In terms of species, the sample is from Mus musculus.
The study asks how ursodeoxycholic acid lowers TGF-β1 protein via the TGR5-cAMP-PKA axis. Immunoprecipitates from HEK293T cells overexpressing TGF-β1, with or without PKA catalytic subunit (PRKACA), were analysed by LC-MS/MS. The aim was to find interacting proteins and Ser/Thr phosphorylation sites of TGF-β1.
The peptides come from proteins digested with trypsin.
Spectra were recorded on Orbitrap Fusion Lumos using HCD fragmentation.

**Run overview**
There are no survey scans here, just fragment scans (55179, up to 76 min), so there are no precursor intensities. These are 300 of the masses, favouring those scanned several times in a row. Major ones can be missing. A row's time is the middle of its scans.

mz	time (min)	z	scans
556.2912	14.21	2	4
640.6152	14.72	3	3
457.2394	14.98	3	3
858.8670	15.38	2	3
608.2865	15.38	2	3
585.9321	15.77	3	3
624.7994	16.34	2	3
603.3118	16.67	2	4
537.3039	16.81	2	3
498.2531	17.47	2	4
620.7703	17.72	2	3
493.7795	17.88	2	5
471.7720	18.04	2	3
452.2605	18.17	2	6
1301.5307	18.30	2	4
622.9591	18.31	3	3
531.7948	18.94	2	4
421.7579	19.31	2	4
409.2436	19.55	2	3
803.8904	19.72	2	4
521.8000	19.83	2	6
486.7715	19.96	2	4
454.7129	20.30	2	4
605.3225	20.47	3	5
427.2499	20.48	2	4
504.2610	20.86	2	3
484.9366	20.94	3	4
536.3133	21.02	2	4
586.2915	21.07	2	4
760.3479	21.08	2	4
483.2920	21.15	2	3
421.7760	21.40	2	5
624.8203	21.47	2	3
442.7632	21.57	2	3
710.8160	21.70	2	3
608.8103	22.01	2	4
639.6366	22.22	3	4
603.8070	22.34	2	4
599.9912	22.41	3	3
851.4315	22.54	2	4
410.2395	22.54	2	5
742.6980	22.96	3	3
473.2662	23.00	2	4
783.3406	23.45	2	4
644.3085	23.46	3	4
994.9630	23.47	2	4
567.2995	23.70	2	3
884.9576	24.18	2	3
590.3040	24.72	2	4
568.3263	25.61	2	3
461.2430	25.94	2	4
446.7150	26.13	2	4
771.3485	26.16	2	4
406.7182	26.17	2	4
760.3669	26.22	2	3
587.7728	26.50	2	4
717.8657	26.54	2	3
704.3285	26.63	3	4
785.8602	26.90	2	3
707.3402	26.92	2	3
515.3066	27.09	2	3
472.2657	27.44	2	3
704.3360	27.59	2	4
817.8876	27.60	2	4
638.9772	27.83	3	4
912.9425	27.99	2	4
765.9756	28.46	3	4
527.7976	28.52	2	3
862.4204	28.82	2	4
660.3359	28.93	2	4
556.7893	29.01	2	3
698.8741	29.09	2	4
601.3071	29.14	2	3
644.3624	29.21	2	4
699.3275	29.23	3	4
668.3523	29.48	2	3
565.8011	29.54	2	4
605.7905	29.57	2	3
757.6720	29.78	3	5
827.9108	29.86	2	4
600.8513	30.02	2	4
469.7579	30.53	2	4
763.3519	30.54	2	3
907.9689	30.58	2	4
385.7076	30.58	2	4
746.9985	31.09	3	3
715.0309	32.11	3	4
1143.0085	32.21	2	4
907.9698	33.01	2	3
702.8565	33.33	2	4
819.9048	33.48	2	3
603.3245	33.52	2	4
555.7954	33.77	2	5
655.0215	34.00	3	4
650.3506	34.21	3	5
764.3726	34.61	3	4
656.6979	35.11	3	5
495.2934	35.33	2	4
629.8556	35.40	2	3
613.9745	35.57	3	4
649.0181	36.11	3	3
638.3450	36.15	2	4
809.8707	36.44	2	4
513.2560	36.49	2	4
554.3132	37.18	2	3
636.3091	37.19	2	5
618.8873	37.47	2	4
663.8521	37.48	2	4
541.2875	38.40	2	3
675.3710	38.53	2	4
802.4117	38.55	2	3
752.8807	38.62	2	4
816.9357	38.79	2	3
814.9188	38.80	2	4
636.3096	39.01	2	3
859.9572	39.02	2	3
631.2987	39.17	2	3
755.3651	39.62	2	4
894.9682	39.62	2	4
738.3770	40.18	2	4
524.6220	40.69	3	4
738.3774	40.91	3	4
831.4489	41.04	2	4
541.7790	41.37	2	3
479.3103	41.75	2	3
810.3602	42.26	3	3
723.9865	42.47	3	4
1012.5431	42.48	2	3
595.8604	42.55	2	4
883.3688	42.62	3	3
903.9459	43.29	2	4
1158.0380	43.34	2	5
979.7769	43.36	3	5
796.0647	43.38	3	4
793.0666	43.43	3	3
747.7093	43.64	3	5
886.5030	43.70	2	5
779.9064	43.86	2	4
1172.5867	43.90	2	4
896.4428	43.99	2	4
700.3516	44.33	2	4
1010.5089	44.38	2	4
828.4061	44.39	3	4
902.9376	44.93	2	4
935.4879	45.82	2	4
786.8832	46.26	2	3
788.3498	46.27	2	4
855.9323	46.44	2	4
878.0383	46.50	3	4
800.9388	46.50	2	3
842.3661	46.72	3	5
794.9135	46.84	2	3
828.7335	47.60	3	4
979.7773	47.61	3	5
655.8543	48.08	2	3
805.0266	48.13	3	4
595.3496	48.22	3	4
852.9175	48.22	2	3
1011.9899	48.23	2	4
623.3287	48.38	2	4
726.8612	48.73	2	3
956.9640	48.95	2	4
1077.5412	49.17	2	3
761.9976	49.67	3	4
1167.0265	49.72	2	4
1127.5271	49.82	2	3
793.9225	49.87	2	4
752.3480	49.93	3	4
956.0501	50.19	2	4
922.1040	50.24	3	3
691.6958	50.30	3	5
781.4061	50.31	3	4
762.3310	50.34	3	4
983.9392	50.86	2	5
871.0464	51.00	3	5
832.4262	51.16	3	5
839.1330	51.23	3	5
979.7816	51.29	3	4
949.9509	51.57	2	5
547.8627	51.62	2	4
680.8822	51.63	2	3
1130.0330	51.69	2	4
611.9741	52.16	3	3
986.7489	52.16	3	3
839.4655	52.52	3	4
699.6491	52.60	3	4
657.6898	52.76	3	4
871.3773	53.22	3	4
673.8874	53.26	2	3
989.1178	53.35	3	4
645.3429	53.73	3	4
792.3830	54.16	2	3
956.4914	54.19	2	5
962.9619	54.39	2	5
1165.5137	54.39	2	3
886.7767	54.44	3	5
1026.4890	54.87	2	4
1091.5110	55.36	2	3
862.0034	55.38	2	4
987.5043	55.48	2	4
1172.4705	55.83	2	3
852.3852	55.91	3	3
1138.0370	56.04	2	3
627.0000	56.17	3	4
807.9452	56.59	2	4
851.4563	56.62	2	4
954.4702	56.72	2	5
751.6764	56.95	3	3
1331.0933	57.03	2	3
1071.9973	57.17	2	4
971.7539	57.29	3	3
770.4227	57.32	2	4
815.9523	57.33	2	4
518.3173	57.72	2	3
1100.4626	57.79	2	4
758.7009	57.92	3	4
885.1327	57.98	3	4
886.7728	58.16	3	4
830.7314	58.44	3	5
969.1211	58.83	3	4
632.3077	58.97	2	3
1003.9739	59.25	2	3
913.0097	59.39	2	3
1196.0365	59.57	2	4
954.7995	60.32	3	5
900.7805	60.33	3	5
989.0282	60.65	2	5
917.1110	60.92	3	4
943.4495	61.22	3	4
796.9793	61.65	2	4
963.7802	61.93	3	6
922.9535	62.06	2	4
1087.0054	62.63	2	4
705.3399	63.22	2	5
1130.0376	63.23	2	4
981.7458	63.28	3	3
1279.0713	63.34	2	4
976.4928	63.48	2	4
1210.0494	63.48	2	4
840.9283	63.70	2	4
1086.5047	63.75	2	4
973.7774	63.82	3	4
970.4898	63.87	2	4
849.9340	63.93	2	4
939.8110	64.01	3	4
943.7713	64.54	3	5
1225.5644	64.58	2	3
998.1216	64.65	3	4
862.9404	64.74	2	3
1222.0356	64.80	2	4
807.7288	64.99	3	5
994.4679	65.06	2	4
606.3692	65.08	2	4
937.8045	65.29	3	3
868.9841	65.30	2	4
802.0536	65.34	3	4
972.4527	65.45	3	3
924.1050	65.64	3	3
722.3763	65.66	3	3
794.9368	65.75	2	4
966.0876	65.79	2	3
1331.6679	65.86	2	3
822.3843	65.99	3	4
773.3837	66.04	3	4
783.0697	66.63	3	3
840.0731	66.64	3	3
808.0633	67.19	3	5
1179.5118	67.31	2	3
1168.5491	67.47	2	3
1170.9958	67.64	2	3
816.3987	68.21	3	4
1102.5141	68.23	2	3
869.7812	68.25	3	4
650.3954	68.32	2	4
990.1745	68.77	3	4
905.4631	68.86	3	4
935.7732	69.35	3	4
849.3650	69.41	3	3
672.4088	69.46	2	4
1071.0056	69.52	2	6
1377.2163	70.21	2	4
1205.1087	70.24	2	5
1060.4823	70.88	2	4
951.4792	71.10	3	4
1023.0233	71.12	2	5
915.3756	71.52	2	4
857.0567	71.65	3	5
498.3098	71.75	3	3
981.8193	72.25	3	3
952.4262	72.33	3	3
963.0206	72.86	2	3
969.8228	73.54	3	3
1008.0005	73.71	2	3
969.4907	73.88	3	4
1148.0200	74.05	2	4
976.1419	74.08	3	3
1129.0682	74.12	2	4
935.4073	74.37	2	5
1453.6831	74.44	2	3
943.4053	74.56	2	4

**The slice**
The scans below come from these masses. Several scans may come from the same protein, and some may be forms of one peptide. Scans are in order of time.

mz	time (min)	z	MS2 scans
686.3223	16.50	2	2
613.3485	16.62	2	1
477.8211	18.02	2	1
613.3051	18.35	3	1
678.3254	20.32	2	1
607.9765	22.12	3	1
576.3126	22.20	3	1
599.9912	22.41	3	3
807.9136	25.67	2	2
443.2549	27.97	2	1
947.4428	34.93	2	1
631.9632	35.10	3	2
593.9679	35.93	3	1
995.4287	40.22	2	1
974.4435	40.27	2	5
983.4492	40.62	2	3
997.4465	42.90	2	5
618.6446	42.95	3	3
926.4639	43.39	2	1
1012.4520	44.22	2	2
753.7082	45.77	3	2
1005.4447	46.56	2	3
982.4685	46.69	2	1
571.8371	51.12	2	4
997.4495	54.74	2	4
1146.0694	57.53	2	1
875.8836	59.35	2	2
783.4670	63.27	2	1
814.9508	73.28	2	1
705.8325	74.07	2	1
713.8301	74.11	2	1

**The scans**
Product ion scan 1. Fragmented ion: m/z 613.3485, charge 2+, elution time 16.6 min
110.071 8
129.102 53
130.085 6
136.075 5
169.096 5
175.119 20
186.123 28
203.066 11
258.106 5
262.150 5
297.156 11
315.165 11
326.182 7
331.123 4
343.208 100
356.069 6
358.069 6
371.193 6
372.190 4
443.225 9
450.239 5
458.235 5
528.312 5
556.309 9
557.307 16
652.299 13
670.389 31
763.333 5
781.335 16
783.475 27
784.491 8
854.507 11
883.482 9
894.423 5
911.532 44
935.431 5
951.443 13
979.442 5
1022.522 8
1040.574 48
What each peak is:
175.119: y(1) +R
343.208: y(3) +PA
458.235: y(4) +D
557.307: y(5) +V
670.389: y(6) +I
783.475: y(7) +I
854.507: y(8) +A
911.532: y(9) +G
1040.574: y(10) +E
186.123: b(2) +GK
315.165: b(3) +E
372.190: b(4) +G
443.225: b(5) +A
556.309: b(6) +I
883.482: b(9) +IVD
326.182: y(3)-NH3
169.096: b(2)-NH3
297.156: b(3)-H2O
528.312: a(6)
258.106: int(EGA)
371.193: int(EGAI)
Possible sequences:
- GKEGAIIVDPAR (0.99)

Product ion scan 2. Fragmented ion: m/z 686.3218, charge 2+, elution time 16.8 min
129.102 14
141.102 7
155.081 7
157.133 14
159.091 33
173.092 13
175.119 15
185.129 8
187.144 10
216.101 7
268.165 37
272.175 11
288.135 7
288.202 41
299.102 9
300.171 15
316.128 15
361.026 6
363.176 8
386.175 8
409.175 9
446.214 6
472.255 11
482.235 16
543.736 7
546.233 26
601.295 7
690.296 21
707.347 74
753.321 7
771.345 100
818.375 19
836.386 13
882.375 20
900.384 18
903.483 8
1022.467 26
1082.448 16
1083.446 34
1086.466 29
What each peak is:
409.175: y(3) +M[+15.9949]DK
546.233: y(4) +H
771.345: y(6) +PQ
386.175: y(6)^2
900.384: y(7) +E
1086.466: y(8) +W
543.736: y(8)^2
173.092: b(2) +AT
472.255: b(4) +IW
601.295: b(5) +E
482.235: b(8)^2 +PQH
129.102: y(1)-H2O
707.347: y(6)-CH4SO
836.386: y(7)-CH4SO
882.375: y(7)-H2O
1022.467: y(8)-CH4SO
155.081: b(2)-H2O
268.165: b(3)-H2O
272.175: int(IW-CO)
288.135: int(WE-CO)
300.171: int(IW)
316.128: int(WE)
363.176: int(PQH)
159.091: imm W
Possible sequences:
- ATIWEPQHM[+15.9949]DK (0.99)

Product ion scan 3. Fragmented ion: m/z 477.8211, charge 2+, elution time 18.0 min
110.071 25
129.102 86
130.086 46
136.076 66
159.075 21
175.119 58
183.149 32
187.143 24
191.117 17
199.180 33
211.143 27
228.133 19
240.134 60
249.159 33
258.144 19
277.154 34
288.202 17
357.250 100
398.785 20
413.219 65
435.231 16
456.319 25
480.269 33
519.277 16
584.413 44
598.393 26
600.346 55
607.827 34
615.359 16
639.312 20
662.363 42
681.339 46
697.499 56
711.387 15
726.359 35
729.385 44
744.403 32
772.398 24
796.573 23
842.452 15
What each peak is:
357.250: y(3) +PLK
456.319: y(4) +V
584.413: y(5) +K
697.499: y(6) +I
796.573: y(7) +V
398.785: y(7)^2
159.075: b(2) +GT
258.144: b(3) +V
598.393: b(6) +IKV
129.102: y(1)-H2O
130.086: y(1)-NH3
240.134: b(3)-H2O
Possible sequences:
- GTVIKVPLK (0.99)

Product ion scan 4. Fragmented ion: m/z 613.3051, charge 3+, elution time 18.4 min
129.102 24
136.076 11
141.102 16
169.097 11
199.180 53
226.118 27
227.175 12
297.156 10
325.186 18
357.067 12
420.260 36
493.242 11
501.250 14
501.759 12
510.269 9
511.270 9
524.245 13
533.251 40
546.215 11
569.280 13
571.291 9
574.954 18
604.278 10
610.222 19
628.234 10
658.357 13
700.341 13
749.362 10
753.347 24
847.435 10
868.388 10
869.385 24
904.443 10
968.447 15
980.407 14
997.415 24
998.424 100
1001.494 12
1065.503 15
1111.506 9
What each peak is:
493.242: y(4)
968.447: y(8)
1065.503: y(9) +P
533.251: y(9)^2
169.097: b(2) +AP
297.156: b(3) +Q
129.102: y(1)-H2O
628.234: y(5)-H2O
904.443: y(8)-CH4SO
1001.494: y(9)-CH4SO
501.250: y(9)-CH4SO^2
524.245: y(9)-H2O^2
141.102: a(2)
325.186: int(PQV)
420.260: int(PPPK)
136.076: imm Y
Possible sequences:
- APQVYTIPPPKEQM[+15.9949]AK + an aluminium ion in place of three protons (+23.958 Da) (site open) (0.40)

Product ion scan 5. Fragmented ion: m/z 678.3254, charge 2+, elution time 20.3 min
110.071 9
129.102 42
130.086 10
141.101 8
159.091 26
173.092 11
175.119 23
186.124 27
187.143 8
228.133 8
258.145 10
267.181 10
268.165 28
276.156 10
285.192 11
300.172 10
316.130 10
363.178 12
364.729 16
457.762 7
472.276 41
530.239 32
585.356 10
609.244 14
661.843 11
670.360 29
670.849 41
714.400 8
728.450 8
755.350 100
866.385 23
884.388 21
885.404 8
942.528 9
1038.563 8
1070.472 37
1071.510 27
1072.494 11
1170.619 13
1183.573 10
Compared with scan 2, the neutral mass is about 15.99 Da lighter. The peaks in common include that scan's b(2). Shifted by that mass: that scan's y(4) to 530.239, y(6) to 755.350, y(7) to 884.388, y(8) to 1070.472.
What each peak is:
530.239: y(4)
755.350: y(6) +PQ
884.388: y(7) +E
1070.472: y(8) +W
173.092: b(2) +AT
129.102: y(1)-H2O
130.086: y(1)-NH3
866.385: y(7)-H2O
268.165: b(3)-H2O
300.172: int(IW)
316.130: int(WE)
363.178: int(PQH)
609.244: int(PQHMD)
110.071: imm H
159.091: imm W
Possible sequences:
- ATIWEPQHMDK (0.99)
Apparently also in the isolation window: GKVEEVELPVEK/2 at m/z 678.37, with b(2) 186.124, y(2) 276.156, b(3) 285.192, y(4) 472.276, y(5) 585.356, y(6) 714.400, y(10) 1170.619

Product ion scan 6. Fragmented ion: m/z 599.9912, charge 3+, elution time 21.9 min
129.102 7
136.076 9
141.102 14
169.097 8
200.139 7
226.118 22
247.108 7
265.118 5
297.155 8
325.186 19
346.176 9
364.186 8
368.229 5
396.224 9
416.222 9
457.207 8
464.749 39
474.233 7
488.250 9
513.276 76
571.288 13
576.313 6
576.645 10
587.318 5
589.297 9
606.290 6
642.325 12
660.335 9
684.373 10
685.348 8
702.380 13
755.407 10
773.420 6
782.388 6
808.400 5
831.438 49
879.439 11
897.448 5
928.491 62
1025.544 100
What each peak is:
606.290: y(5)
831.438: y(7) +PK
416.222: y(7)^2
928.491: y(8) +P
464.749: y(8)^2
1025.544: y(9) +P
513.276: y(9)^2
576.313: y(15)^3
169.097: b(2) +AP
297.155: b(3) +Q
396.224: b(4) +V
660.335: b(6) +YT
773.420: b(7) +I
129.102: y(1)-H2O
200.139: y(2)-H2O
642.325: b(6)-H2O
755.407: b(7)-H2O
141.102: a(2)
368.229: a(4)
226.118: int(PQ)
247.108: int(YT-H2O)
265.118: int(YT)
325.186: int(PQV)
346.176: int(VYT-H2O)
364.186: int(VYT)
488.250: int(PQVY)
589.297: int(PQVYT)
702.380: int(PQVYTI)
136.076: imm Y
576.645: y(15)^3 13C
Possible sequences:
- APQVYTIPPPKEQMAK (0.99)

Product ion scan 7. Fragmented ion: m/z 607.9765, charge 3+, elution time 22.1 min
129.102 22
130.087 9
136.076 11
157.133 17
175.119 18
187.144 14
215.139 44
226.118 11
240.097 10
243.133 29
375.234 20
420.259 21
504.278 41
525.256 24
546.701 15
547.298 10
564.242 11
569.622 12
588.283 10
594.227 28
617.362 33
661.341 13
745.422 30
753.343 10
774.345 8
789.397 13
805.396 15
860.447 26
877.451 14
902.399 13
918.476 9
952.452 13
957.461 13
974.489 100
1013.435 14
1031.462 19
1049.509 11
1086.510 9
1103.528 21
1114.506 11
What each peak is:
952.452: y(8)
1049.509: y(9) +P
525.256: y(9)^2
129.102: y(1)-H2O
130.087: y(1)-NH3
136.076: imm Y
Possible sequences:
- APQVYTIPPPKEQMAK and an aluminium ion in place of three protons (+23.958 Da), position not fixed by the fragments (0.40)

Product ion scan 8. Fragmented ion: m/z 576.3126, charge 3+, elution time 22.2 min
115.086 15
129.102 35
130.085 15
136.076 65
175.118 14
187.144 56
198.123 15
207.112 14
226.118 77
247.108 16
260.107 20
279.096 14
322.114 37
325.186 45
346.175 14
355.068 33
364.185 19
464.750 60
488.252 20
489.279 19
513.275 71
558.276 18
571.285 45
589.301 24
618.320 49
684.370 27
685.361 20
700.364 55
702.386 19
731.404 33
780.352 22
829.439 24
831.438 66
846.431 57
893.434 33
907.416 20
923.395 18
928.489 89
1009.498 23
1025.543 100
Compared with scan 6, this peptide measures about 71.04 Da lighter. Shared peaks include that scan's y(7), y(8), y(8)^2, y(9) and y(9)^2. Shifted by that mass: that scan's b(3) to 226.118 (b(2) here), b(4) to 325.186 (b(3) here), b(6) to 589.301 (b(5) here), b(7) to 702.386 (b(6) here).
What each peak is:
831.438: y(7)
928.489: y(8) +P
464.750: y(8)^2
1025.543: y(9) +P
513.275: y(9)^2
226.118: b(2) +PQ
325.186: b(3) +V
488.252: b(4) +Y
589.301: b(5) +T
702.386: b(6) +I
129.102: y(1)-H2O
130.085: y(1)-NH3
571.285: b(5)-H2O
684.370: b(6)-H2O
685.361: b(6)-NH3
198.123: a(2)
260.107: int(QM)
346.175: int(VYT-H2O)
364.185: int(VYT)
136.076: imm Y
Possible sequences:
- PQVYTIPPPKEQMAK (0.99)

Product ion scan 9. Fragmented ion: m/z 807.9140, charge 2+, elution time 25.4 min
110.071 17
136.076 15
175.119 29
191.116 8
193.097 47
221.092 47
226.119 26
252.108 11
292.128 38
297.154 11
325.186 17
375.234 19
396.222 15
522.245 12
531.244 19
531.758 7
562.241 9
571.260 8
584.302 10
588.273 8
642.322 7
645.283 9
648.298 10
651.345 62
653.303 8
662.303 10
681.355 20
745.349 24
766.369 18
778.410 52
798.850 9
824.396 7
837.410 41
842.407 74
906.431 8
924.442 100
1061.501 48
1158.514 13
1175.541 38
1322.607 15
What each peak is:
648.298: y(5)
745.349: y(6) +P
842.407: y(7) +P
297.154: b(3) +APQ
396.222: b(4) +V
824.396: y(7)-H2O
642.322: b(6)-H2O
136.076: imm Y
Possible sequences:
- APQVYTIPPP[+15.9949]KEQM (0.40)
- APQVYTIPPPKEQM[+15.9949] (0.25)
Same sequence; the site is what is uncertain.

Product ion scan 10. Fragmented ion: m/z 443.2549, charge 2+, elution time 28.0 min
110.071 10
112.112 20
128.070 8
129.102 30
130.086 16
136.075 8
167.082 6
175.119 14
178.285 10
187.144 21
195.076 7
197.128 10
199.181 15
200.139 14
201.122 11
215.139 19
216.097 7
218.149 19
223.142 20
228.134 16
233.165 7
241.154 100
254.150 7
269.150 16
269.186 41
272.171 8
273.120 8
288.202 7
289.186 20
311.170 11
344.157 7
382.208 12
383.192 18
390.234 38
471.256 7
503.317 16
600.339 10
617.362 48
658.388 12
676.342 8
What each peak is:
218.149: y(2) +AK
289.186: y(3) +A
390.234: y(4) +T
503.317: y(5) +I
617.362: y(6) +N
269.150: b(2) +[+26.0157]-EL
383.192: b(3) +N
129.102: y(1)-H2O
130.086: y(1)-NH3
200.139: y(2)-H2O
201.122: y(2)-NH3
600.339: y(6)-NH3
128.070: a(1)
241.154: a(2)
187.144: int(IT-CO)
197.128: int(IT-H2O)
215.139: int(IT)
228.134: int(LN)
Possible sequences:
- [+26.0157]-ELNITAAK (0.90)

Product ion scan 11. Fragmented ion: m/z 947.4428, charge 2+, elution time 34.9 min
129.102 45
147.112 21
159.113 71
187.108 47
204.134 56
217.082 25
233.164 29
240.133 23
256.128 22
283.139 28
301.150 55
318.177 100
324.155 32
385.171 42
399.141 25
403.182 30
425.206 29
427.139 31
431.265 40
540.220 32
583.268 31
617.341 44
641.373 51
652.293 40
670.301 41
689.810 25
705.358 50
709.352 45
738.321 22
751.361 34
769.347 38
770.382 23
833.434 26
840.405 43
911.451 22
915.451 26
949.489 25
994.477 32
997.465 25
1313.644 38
What each peak is:
147.112: y(1) +K
204.134: y(2) +G
318.177: y(3) +N
431.265: y(4) +L
617.341: y(5) +W
187.108: b(2) +SV
427.139: b(4) +SE[+23.9581]
540.220: b(5) +L
129.102: y(1)-H2O
301.150: y(3)-NH3
256.128: b(3)-H2O
159.113: a(2)
399.141: a(4)
738.321: int(PIM[+15.9949]HQD)
Possible sequences:
- SVSELPIM[+15.9949]HQDWLNGK with an aluminium ion in place of three protons (+23.958 Da) (unlocalised) (0.90)

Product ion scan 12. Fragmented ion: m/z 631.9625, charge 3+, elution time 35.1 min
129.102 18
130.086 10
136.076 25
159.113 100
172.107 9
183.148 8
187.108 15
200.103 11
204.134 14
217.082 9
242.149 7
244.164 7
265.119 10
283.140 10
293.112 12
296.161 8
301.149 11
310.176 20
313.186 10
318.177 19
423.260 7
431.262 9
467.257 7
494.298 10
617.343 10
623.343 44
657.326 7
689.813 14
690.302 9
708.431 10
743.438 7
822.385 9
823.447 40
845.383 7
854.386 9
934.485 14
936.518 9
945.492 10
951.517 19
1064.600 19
What each peak is:
204.134: y(2) +GK
318.177: y(3) +N
431.262: y(4) +L
617.343: y(5) +W
854.386: y(14)^2
187.108: b(2) +SV
129.102: y(1)-H2O
130.086: y(1)-NH3
301.149: y(3)-NH3
845.383: y(14)-H2O^2
159.113: a(2)
Possible sequences:
- SVSELPIM[+15.9949]HQDWLNGK and an aluminium ion in place of three protons (+23.958 Da), position not fixed by the fragments (0.40)

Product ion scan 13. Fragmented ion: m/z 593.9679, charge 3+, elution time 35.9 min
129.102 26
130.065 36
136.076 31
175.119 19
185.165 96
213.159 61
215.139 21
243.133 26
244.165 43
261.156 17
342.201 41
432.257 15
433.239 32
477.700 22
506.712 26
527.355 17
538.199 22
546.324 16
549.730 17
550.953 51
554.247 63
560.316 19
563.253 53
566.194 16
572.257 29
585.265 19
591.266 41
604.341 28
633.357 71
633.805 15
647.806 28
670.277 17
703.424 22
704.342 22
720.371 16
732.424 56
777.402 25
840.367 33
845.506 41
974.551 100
What each peak is:
244.165: y(2) +PK
527.355: y(5) +GLL
129.102: y(1)-H2O
720.371: y(13)-H2O^2
Possible sequences:
- GAPPSSN[+0.9840]IEDFHGLLPK (0.30)
- GAPPSSNIEDFHGLLPK selected as M+1 (0.10)
Either deamidation, or the instrument picked a heavier isotope.

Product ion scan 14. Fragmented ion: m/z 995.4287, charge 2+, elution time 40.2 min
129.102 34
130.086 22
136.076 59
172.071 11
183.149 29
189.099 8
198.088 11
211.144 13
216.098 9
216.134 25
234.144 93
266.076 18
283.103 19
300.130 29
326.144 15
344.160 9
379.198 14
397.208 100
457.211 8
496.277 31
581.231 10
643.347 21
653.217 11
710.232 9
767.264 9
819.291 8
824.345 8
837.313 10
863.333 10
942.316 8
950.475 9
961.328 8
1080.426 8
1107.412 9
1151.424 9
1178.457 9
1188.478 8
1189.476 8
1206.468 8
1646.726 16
What each peak is:
234.144: y(2) +SK
397.208: y(3) +Y
496.277: y(4) +V
643.347: y(5) +F
950.475: y(8) +GSY
1646.726: y(14)
216.098: b(2) +NT
344.160: b(3) +Q
129.102: y(1)-H2O
130.086: y(1)-NH3
216.134: y(2)-H2O
379.198: y(3)-H2O
198.088: b(2)-H2O
326.144: b(3)-H2O
183.149: int(PI-CO)
211.144: int(PI)
136.076: imm Y
Possible sequences:
- NTQPIMDTDGSYFVYSK, carrying an aluminium ion in place of three protons (+23.958 Da) at an undetermined site (0.40)

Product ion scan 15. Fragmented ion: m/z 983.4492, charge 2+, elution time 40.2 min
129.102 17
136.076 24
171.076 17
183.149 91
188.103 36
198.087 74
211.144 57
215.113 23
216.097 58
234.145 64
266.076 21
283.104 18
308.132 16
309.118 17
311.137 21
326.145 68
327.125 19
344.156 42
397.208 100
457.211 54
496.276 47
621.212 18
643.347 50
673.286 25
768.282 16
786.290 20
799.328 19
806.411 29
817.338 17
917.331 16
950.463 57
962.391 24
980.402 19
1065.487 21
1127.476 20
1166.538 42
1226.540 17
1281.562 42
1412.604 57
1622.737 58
What each peak is:
234.145: y(2) +SK
397.208: y(3) +Y
496.276: y(4) +V
643.347: y(5) +F
806.411: y(6) +Y
950.463: y(8) +GS
1065.487: y(9) +D
1166.538: y(10) +T
1281.562: y(11) +D
1412.604: y(12) +M
1622.737: y(14) +PI
216.097: b(2) +NT
344.156: b(3) +Q
129.102: y(1)-H2O
198.087: b(2)-H2O
326.145: b(3)-H2O
188.103: a(2)
183.149: int(PI-CO)
211.144: int(PI)
311.137: int(YF)
457.211: int(PIMD)
673.286: int(PIMDTD)
136.076: imm Y
Possible sequences:
- NTQPIMDTDGSYFVYSK (0.99)

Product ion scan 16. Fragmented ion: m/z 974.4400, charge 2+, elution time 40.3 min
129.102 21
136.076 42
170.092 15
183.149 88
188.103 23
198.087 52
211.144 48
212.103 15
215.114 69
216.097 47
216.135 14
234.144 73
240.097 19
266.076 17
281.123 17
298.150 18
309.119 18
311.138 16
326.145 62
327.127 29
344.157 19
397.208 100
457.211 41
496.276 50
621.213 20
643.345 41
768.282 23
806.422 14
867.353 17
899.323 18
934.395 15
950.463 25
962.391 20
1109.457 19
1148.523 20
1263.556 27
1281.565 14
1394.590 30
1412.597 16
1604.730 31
What each peak is: nothing assigned
Possible sequences: no confident match

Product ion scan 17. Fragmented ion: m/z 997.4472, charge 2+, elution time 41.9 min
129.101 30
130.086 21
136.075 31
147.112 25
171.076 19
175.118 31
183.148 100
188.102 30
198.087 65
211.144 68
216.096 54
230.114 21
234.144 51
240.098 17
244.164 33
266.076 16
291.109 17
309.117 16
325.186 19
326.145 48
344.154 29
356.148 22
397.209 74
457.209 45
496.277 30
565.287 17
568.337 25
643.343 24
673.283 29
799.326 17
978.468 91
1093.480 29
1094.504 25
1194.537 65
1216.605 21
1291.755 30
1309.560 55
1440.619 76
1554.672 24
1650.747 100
Against scan 15, this peptide measures about 28.00 Da heavier. The peaks in common include scan 15's b(2), b(3), y(2), y(3), y(4) and y(5). Moved by the same mass: scan 15's y(8) to 978.468, y(9) to 1093.480, y(10) to 1194.537, y(11) to 1309.560, y(12) to 1440.619.
What each peak is:
147.112: y(1) +K
234.144: y(2) +S
397.209: y(3) +Y
496.277: y(4) +V
643.343: y(5) +F
978.468: y(8) +GS[+27.9949]Y
1093.480: y(9) +D
1194.537: y(10) +T
1309.560: y(11) +D
1440.619: y(12) +M
1650.747: y(14) +PI
216.096: b(2) +NT
344.154: b(3) +Q
129.101: y(1)-H2O
130.086: y(1)-NH3
198.087: b(2)-H2O
326.145: b(3)-H2O
188.102: a(2)
183.148: int(PI-CO)
211.144: int(PI)
230.114: int(TQ)
457.209: int(PIMD)
673.283: int(PIMDTD)
136.075: imm Y
Possible sequences:
- NTQPIMDTDGS[+27.9949]YFVYSK (0.85)

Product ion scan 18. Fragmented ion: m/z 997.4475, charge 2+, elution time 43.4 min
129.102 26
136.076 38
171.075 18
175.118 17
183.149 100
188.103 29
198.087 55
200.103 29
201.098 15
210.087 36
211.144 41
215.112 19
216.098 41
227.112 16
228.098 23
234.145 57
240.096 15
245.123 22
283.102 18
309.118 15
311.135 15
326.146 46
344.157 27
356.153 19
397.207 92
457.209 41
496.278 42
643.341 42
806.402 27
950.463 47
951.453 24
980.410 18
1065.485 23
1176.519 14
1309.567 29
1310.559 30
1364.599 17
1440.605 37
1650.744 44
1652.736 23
The same precursor as scan 17. A modification may sit on another residue here, which would move the fragments between the two sites. The peaks in common include that scan's b(3), y(2), y(3), y(4), y(5), y(11), y(12) and y(14).
What each peak is:
234.145: y(2) +SK
397.207: y(3) +Y
496.278: y(4) +V
643.341: y(5) +F
806.402: y(6) +Y
950.463: y(8) +GS
1065.485: y(9) +D
1309.567: y(11) +DT[+27.9949]
1440.605: y(12) +M
1650.744: y(14) +PI
216.098: b(2) +NT
344.157: b(3) +Q
129.102: y(1)-H2O
1176.519: y(10)-H2O
198.087: b(2)-H2O
326.146: b(3)-H2O
188.103: a(2)
183.149: int(PI-CO)
211.144: int(PI)
457.209: int(PIMD)
136.076: imm Y
1310.559: y(11) 13C
Possible sequences:
- NTQPIMDT[+27.9949]DGSYFVYSK (0.90)

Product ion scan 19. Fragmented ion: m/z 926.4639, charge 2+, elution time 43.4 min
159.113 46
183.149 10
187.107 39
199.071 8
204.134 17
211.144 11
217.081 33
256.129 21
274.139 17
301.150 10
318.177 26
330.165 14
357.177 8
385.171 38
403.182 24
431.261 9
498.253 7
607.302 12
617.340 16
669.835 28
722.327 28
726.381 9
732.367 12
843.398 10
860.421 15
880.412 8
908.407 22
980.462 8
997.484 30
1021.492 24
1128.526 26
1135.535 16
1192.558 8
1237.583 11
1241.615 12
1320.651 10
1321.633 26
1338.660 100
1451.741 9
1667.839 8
What each peak is: nothing assigned
Possible sequences: not identified

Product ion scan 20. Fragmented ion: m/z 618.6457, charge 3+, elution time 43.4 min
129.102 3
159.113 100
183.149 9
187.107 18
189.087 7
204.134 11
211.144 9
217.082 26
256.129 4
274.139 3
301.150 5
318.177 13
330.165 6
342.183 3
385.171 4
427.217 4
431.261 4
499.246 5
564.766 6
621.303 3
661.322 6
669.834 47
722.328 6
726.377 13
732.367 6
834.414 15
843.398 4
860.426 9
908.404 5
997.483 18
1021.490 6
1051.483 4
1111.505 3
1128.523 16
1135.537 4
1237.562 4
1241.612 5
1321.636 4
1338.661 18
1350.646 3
Against scan 11, this peptide measures about 39.96 Da lighter. The peaks in common include that scan's b(2), y(2), y(3) and y(4).
What each peak is:
204.134: y(2) +GK
318.177: y(3) +N
431.261: y(4) +L
732.367: y(6) +DW
860.426: y(7) +Q
997.483: y(8) +H
499.246: y(8)^2
1128.523: y(9) +M
564.766: y(9)^2
1241.612: y(10) +I
621.303: y(10)^2
1338.661: y(11) +P
669.834: y(11)^2
726.377: y(12)^2 +L
834.414: y(14)^2 +SE
187.107: b(2) +SV
274.139: b(3) +S
129.102: y(1)-H2O
301.150: y(3)-NH3
843.398: y(7)-NH3
1111.505: y(9)-NH3
1321.636: y(11)-NH3
661.322: y(11)-NH3^2
256.129: b(3)-H2O
385.171: b(4)-H2O
159.113: a(2)
183.149: int(LP-CO)
189.087: int(SE-CO)
211.144: int(LP)
217.082: int(SE)
330.165: int(SEL)
342.183: int(PIM)
427.217: int(SELP)
722.328: int(PIMHQD)
Possible sequences:
- SVSELPIMHQDWLNGK (0.99)

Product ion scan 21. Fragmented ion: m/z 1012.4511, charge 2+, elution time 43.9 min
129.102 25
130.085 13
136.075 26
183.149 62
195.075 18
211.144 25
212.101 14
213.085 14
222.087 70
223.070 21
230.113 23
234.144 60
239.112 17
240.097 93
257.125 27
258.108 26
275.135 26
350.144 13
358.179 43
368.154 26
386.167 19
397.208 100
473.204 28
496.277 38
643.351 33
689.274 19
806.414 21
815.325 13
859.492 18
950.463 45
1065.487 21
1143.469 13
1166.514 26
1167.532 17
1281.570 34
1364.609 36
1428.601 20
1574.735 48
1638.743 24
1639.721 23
Compared with scan 15, this peptide measures about 58.00 Da heavier. Shared peaks include scan 15's y(3), y(4), y(5), y(6), y(8), y(9), y(10) and y(11).
What each peak is:
234.144: y(2) +SK
397.208: y(3) +Y
496.277: y(4) +V
643.351: y(5) +F
806.414: y(6) +Y
950.463: y(8) +GS
1065.487: y(9) +D
1166.514: y(10) +T
1281.570: y(11) +D
1428.601: y(12) +M[+15.9949]
1638.743: y(14) +PI
258.108: b(2) +[+42.0106]-NT
386.167: b(3) +Q
129.102: y(1)-H2O
130.085: y(1)-NH3
1364.609: y(12)-CH4SO
1574.735: y(14)-CH4SO
240.097: b(2)-H2O
368.154: b(3)-H2O
230.113: a(2)
358.179: a(3)
183.149: int(PI-CO)
211.144: int(PI)
473.204: int(PIM[+15.9949]D)
136.075: imm Y
Possible sequences:
- [+42.0106]-NTQPIM[+15.9949]DTDGSYFVYSK (0.85)

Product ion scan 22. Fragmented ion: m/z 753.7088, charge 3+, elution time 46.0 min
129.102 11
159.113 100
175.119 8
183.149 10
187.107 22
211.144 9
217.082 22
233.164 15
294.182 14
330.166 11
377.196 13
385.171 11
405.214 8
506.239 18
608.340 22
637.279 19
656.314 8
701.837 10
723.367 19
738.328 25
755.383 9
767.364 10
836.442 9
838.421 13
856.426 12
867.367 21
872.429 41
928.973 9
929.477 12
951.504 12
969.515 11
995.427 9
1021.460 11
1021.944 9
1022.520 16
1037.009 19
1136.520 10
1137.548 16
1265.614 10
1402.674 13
Against scan 20, the neutral mass is about 405.19 Da heavier. Recurring here: that scan's b(2). Moved by the same mass: that scan's y(3) to 723.367 (y(6) here), y(4) to 836.442 (y(7) here), y(6) to 1137.548 (y(9) here), y(7) to 1265.614 (y(10) here), y(8) to 1402.674 (y(11) here).
What each peak is:
294.182: y(2) +FK
608.340: y(5) +GKE
723.367: y(6) +N[+0.9840]
836.442: y(7) +L
1022.520: y(8) +W
1137.548: y(9) +D
1265.614: y(10) +Q
1402.674: y(11) +H
701.837: y(11)^2
767.364: y(12)^2 +M
872.429: y(14)^2 +PI
928.973: y(15)^2 +L
1037.009: y(17)^2 +SE
187.107: b(2) +SV
129.102: y(1)-H2O
405.214: y(3)-H2O
385.171: b(4)-H2O
159.113: a(2)
183.149: int(LP-CO)
211.144: int(LP)
217.082: int(SE)
330.166: int(SEL)
929.477: y(15)^2 13C
Possible sequences:
- SVSELPIMHQDWLN[+0.9840]GKEFK (0.99)

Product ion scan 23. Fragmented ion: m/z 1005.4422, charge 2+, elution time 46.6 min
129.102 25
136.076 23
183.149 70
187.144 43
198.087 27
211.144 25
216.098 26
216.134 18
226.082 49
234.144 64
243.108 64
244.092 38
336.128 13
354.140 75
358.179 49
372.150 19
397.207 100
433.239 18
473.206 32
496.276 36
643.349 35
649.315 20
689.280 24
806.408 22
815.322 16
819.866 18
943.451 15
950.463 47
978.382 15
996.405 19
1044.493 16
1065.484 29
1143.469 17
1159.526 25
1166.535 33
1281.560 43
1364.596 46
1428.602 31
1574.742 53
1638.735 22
Relative to scan 18, the neutral mass is about 15.99 Da heavier. Shared peaks include scan 18's y(2), y(3), y(4), y(5), y(6), y(8) and y(9).
What each peak is:
234.144: y(2) +SK
397.207: y(3) +Y
496.276: y(4) +V
643.349: y(5) +F
806.408: y(6) +Y
950.463: y(8) +GS
1065.484: y(9) +D
1166.535: y(10) +T
1281.560: y(11) +D
1428.602: y(12) +M[+15.9949]
1638.735: y(14) +PI
819.866: y(14)^2
244.092: b(2) +[+27.9949]-NT
372.150: b(3) +Q
129.102: y(1)-H2O
216.134: y(2)-H2O
1364.596: y(12)-CH4SO
1574.742: y(14)-CH4SO
226.082: b(2)-H2O
354.140: b(3)-H2O
216.098: a(2)
183.149: int(PI-CO)
211.144: int(PI)
358.179: int(PIM[+15.9949])
473.206: int(PIM[+15.9949]D)
689.280: int(PIM[+15.9949]DTD)
136.076: imm Y
Possible sequences:
- [+27.9949]-NTQPIM[+15.9949]DTDGSYFVYSK (0.70)
- NT[+27.9949]QPIM[+15.9949]DTDGSYFVYSK (0.15)
Same sequence; the site is what is uncertain.

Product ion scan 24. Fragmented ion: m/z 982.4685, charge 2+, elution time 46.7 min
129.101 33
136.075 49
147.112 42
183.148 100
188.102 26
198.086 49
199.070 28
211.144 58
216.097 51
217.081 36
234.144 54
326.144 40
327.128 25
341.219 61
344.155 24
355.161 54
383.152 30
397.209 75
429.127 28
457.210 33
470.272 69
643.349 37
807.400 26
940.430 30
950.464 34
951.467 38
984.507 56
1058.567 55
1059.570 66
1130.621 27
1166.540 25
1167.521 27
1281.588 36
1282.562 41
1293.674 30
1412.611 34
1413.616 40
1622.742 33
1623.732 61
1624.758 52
What each peak is:
147.112: y(1) +K
234.144: y(2) +S
397.209: y(3) +Y
643.349: y(5) +FV
950.464: y(8) +GSY
216.097: b(2) +NT
344.155: b(3) +Q
129.101: y(1)-H2O
198.086: b(2)-H2O
199.070: b(2)-NH3
326.144: b(3)-H2O
327.128: b(3)-NH3
188.102: a(2)
136.075: imm Y
951.467: y(8) 13C
Possible sequences:
- NTQPIMNTNGSYFVYSK (0.90)

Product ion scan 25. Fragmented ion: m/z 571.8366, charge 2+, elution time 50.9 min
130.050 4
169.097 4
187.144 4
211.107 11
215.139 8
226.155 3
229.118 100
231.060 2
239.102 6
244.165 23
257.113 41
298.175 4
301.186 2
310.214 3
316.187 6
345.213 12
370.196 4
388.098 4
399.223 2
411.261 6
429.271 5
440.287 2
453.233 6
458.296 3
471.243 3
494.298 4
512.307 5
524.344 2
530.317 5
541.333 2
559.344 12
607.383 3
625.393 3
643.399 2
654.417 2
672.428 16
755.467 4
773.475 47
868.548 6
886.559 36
What each peak is:
244.165: y(2) +PK
345.213: y(3) +T
458.296: y(4) +L
559.344: y(5) +T
672.428: y(6) +I
773.475: y(7) +T
886.559: y(8) +L
257.113: b(2) +[+42.0106]-DV
370.196: b(3) +L
471.243: b(4) +T
226.155: y(2)-H2O
440.287: y(4)-H2O
541.333: y(5)-H2O
654.417: y(6)-H2O
755.467: y(7)-H2O
868.548: y(8)-H2O
239.102: b(2)-H2O
453.233: b(4)-H2O
130.050: a(1)
229.118: a(2)
187.144: int(LT-CO)
215.139: int(LT)
298.175: int(TIT-H2O)
316.187: int(TIT)
429.271: int(LTIT)
Possible sequences:
- [+42.0106]-DVLTITLTPK (0.75)

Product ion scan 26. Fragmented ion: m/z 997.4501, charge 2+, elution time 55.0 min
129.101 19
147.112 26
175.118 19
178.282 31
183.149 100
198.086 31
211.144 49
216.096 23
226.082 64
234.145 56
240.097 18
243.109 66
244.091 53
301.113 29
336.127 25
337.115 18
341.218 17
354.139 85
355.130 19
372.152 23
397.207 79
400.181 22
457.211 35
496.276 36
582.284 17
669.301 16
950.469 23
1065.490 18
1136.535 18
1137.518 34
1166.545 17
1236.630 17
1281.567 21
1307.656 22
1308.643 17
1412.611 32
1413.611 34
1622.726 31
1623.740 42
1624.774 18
The same precursor as scan 18, but 12 min later. A modification may sit on another residue here, which would move the fragments between the two sites. Shared peaks include scan 18's y(2), y(3), y(4), y(8) and y(9).
What each peak is:
147.112: y(1) +K
234.145: y(2) +S
397.207: y(3) +Y
496.276: y(4) +V
950.469: y(8)
1065.490: y(9) +D
1166.545: y(10) +T
1281.567: y(11) +D
1412.611: y(12) +M
1622.726: y(14) +PI
244.091: b(2) +[+27.9949]-NT
372.152: b(3) +Q
582.284: b(5) +PI
129.101: y(1)-H2O
226.082: b(2)-H2O
354.139: b(3)-H2O
355.130: b(3)-NH3
216.096: a(2)
183.149: int(PI-CO)
211.144: int(PI)
457.211: int(PIMD)
1413.611: y(12) 13C
1623.740: y(14) 13C
Possible sequences:
- [+27.9949]-NTQPIMDTDGSYFVYSK (0.75)
- NT[+27.9949]QPIMDTDGSYFVYSK (0.15)
Same sequence; the site is what is uncertain.

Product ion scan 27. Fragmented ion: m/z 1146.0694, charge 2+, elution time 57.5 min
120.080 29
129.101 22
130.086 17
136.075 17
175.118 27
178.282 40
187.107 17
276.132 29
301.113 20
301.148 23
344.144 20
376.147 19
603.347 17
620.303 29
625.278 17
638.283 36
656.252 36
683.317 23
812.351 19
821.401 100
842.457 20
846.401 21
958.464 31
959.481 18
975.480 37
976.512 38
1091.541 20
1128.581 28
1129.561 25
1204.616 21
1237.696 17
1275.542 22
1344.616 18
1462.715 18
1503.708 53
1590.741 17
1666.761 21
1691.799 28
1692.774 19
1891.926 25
What each peak is:
175.118: y(1) +R
603.347: y(5)
1590.741: y(14)
1691.799: y(15) +T
846.401: y(15)^2
1891.926: y(17) +SL
187.107: b(2) +SV
301.148: b(3) +N
959.481: b(9)
Possible sequences:
- SVNVSLTQ[+0.9840]EELDSGLDELSVR (0.25)

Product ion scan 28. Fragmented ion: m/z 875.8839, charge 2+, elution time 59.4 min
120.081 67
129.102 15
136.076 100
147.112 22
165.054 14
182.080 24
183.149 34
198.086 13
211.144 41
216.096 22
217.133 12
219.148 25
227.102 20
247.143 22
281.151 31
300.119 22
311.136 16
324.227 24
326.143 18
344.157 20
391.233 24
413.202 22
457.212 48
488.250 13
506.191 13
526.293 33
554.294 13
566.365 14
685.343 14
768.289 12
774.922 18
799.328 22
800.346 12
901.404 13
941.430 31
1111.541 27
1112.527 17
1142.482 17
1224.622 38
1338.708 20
Compared with scan 15, this peptide measures about 215.13 Da lighter. Recurring here: that scan's b(2) and b(3). Moved by the same mass: scan 15's y(3) to 182.080 (y(1) here), y(4) to 281.151 (y(2) here).
What each peak is:
182.080: y(1) +Y
281.151: y(2) +V
216.096: b(2) +NT
344.157: b(3) +Q
554.294: b(5) +PI
685.343: b(6) +M
800.346: b(7) +D
901.404: b(8) +T
198.086: b(2)-H2O
326.143: b(3)-H2O
1142.482: b(11)-H2O
457.212: int(PIMD)
120.081: imm F
136.076: imm Y
Possible sequences:
- NTQPIMDTDGSYFVY (0.99)

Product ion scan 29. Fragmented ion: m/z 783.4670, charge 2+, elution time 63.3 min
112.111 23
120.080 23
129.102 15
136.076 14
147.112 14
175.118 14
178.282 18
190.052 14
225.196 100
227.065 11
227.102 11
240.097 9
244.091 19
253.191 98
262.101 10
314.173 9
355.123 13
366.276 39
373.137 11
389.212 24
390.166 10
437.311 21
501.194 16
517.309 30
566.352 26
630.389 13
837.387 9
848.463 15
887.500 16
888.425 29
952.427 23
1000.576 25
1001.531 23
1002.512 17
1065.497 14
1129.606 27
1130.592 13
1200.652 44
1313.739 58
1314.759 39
What each peak is:
147.112: y(1) +K
389.212: y(4) +GQG
517.309: y(5) +K
630.389: y(6) +L
887.500: y(8) +EQ
1000.576: y(9) +L
1129.606: y(10) +E
1200.652: y(11) +A
1313.739: y(12) +L
253.191: b(2) +[+26.0157]-IL
366.276: b(3) +L
437.311: b(4) +A
566.352: b(5) +E
129.102: y(1)-H2O
112.111: a(1)
225.196: a(2)
314.173: int(LAE)
Possible sequences:
- [+26.0157]-ILLAELEQLKGQGK (0.85)

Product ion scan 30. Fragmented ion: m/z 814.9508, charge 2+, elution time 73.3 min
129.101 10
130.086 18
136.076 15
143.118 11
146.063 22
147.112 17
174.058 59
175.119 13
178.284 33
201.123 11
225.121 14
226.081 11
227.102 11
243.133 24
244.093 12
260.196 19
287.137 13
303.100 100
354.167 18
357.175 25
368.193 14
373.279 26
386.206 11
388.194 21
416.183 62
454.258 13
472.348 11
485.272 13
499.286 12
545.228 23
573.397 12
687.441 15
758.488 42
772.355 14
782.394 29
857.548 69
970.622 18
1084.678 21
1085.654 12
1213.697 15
What each peak is:
147.112: y(1) +K
260.196: y(2) +L
373.279: y(3) +L
472.348: y(4) +V
573.397: y(5) +T
687.441: y(6) +N
758.488: y(7) +A
857.548: y(8) +V
970.622: y(9) +I
1084.678: y(10) +N
1213.697: y(11) +E
174.058: b(1) +[+26.0157]-M[+15.9949]
303.100: b(2) +E
416.183: b(3) +L
545.228: b(4) +E
772.355: b(6) +NI
129.101: y(1)-H2O
130.086: y(1)-NH3
146.063: a(1)
388.194: a(3)
201.123: int(TV)
225.121: int(EL-H2O)
226.081: int(EN-H2O)
243.133: int(EL)
244.093: int(EN)
357.175: int(LEN)
Possible sequences:
- [+26.0157]-M[+15.9949]ELENIVANTVLLK (0.90)

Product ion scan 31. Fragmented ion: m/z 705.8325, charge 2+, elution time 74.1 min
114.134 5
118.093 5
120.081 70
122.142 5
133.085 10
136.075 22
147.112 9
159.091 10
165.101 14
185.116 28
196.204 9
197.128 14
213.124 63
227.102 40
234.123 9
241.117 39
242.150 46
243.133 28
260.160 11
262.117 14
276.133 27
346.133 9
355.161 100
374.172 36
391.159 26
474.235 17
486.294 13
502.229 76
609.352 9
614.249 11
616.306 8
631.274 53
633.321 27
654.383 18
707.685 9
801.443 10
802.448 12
What each peak is:
260.160: y(2) +QL
633.321: y(5) +PEF
241.117: b(2) +[+26.0157]-DV
355.161: b(3) +N
502.229: b(4) +F
631.274: b(5) +E
242.150: y(2)-H2O
243.133: y(2)-NH3
614.249: b(5)-NH3
213.124: a(2)
474.235: a(4)
227.102: int(PE)
234.123: int(NF-CO)
262.117: int(NF)
276.133: int(FQ)
374.172: int(EFP)
391.159: int(NFE)
120.081: imm F
Possible sequences:
- [+26.0157]-DVNFEFPEFQL (0.90)

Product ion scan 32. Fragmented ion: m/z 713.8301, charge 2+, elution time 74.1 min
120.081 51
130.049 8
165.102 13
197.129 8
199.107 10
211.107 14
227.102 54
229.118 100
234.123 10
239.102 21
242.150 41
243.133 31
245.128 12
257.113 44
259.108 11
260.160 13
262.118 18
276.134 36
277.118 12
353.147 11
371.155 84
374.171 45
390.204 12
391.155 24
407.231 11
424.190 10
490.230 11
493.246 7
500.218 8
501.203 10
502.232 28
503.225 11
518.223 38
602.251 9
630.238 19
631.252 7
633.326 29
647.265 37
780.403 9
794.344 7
Relative to scan 31, the neutral mass is about 16.00 Da heavier. Shared peaks include that scan's y(2) and y(5). Moved by the same mass: that scan's b(2) to 257.113, b(3) to 371.155, b(4) to 518.223, b(5) to 647.265.
What each peak is:
260.160: y(2) +QL
407.231: y(3) +F
633.326: y(5) +PE
257.113: b(2) +[+42.0106]-DV
371.155: b(3) +N
518.223: b(4) +F
647.265: b(5) +E
242.150: y(2)-H2O
243.133: y(2)-NH3
390.204: y(3)-NH3
239.102: b(2)-H2O
353.147: b(3)-H2O
500.218: b(4)-H2O
630.238: b(5)-NH3
130.049: a(1)
229.118: a(2)
490.230: a(4)
199.107: int(PE-CO)
227.102: int(PE)
234.123: int(NF-CO)
245.128: int(FP)
259.108: int(FE-H2O)
262.118: int(NF)
276.134: int(FQ)
277.118: int(FE)
374.171: int(EFP)
502.232: int(PEFQ)
120.081: imm F
Possible sequences:
- [+42.0106]-DVNFEFPEFQL (0.80)

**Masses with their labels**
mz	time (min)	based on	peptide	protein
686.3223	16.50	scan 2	ATIWEPQHM[+15.9949]DK	-
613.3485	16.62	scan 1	GKEGAIIVDPAR	-
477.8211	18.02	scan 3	GTVIKVPLK	-
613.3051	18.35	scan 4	APQVYTIPPPKEQM[+15.9949]AK plus an aluminium ion in place of three protons (+23.958 Da), site not determined (only a guess)	Ighg1, if the peptide is right
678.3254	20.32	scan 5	ATIWEPQHMDK	-
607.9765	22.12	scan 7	APQVYTIPPPKEQMAK plus an aluminium ion in place of three protons (+23.958 Da), site not determined (only a guess)	Ighg1, if the peptide is right
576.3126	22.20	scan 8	PQVYTIPPPKEQMAK	Ighg1
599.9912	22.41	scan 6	APQVYTIPPPKEQMAK	Ighg1
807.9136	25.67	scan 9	APQVYTIPPP[+15.9949]KEQM (only a guess)	Ighg1, if the peptide is right
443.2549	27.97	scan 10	[+26.0157]-ELNITAAK	Rps7
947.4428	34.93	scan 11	SVSELPIM[+15.9949]HQDWLNGK and an aluminium ion in place of three protons (+23.958 Da), position not fixed by the fragments	Ighg1
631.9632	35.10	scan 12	SVSELPIM[+15.9949]HQDWLNGK plus an aluminium ion in place of three protons (+23.958 Da), site not determined (only a guess)	Ighg1, if the peptide is right
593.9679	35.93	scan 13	GAPPSSN[+0.9840]IEDFHGLLPK (only a guess)	Matr3, if the peptide is right
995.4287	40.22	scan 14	NTQPIMDTDGSYFVYSK + an aluminium ion in place of three protons (+23.958 Da) (site open) (only a guess)	Ighg1 (or a close relative), if the peptide is right
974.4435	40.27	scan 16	unassigned	-
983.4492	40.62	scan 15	NTQPIMDTDGSYFVYSK	Ighg1 (or a close relative)
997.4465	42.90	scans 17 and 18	NTQPIMDT[+27.9949]DGSYFVYSK	Ighg1 (or a close relative)
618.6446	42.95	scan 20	SVSELPIMHQDWLNGK	Ighg1
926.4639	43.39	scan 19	unassigned	-
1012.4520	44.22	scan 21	[+42.0106]-NTQPIM[+15.9949]DTDGSYFVYSK	Ighg1 (or a close relative)
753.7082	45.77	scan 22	SVSELPIMHQDWLN[+0.9840]GKEFK	Ighg1
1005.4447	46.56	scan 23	[+27.9949]-NTQPIM[+15.9949]DTDGSYFVYSK (site uncertain)	Ighg1 (or a close relative)
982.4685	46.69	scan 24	NTQPIMNTNGSYFVYSK	Ighg1
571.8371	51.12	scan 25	[+42.0106]-DVLTITLTPK (uncertain)	Ighg1, if the peptide is right
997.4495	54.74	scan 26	[+27.9949]-NTQPIMDTDGSYFVYSK (site uncertain)	Ighg1 (or a close relative)
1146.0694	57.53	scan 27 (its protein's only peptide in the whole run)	SVNVSLTQ[+0.9840]EELDSGLDELSVR (only a guess)	Pakap, if the peptide is right (rests on one peptide)
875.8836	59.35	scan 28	NTQPIMDTDGSYFVY	Ighg1 (or a close relative)
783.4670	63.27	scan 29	[+26.0157]-ILLAELEQLKGQGK	Vim
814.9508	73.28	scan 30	[+26.0157]-M[+15.9949]ELENIVANTVLLK	Grk6 (or a close relative)
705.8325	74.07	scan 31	[+26.0157]-DVNFEFPEFQL	Rps7
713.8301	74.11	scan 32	[+42.0106]-DVNFEFPEFQL (uncertain)	Rps7, if the peptide is right

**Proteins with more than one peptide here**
- Scans 6, 8, 11, 15, 17, 18, 20, 21, 22, 23, 24, 26 and 28: 7 peptides of Ig gamma-1 chain C region, membrane-bound form (Ighg1, P01869). These scans cover residues 179-197, 222-237 and 270-286 of its 393 residues. 2 of the peptides could also come from a close relative. Scans 4, 7, 9, 12, 14 and 25 may belong here too.
- Scans 10 and 31: 2 peptides of Small ribosomal subunit protein eS7 (Rps7, P62082). These scans cover residues 42-49 and 184-194 of its 194 residues. Scan 32 may belong here too.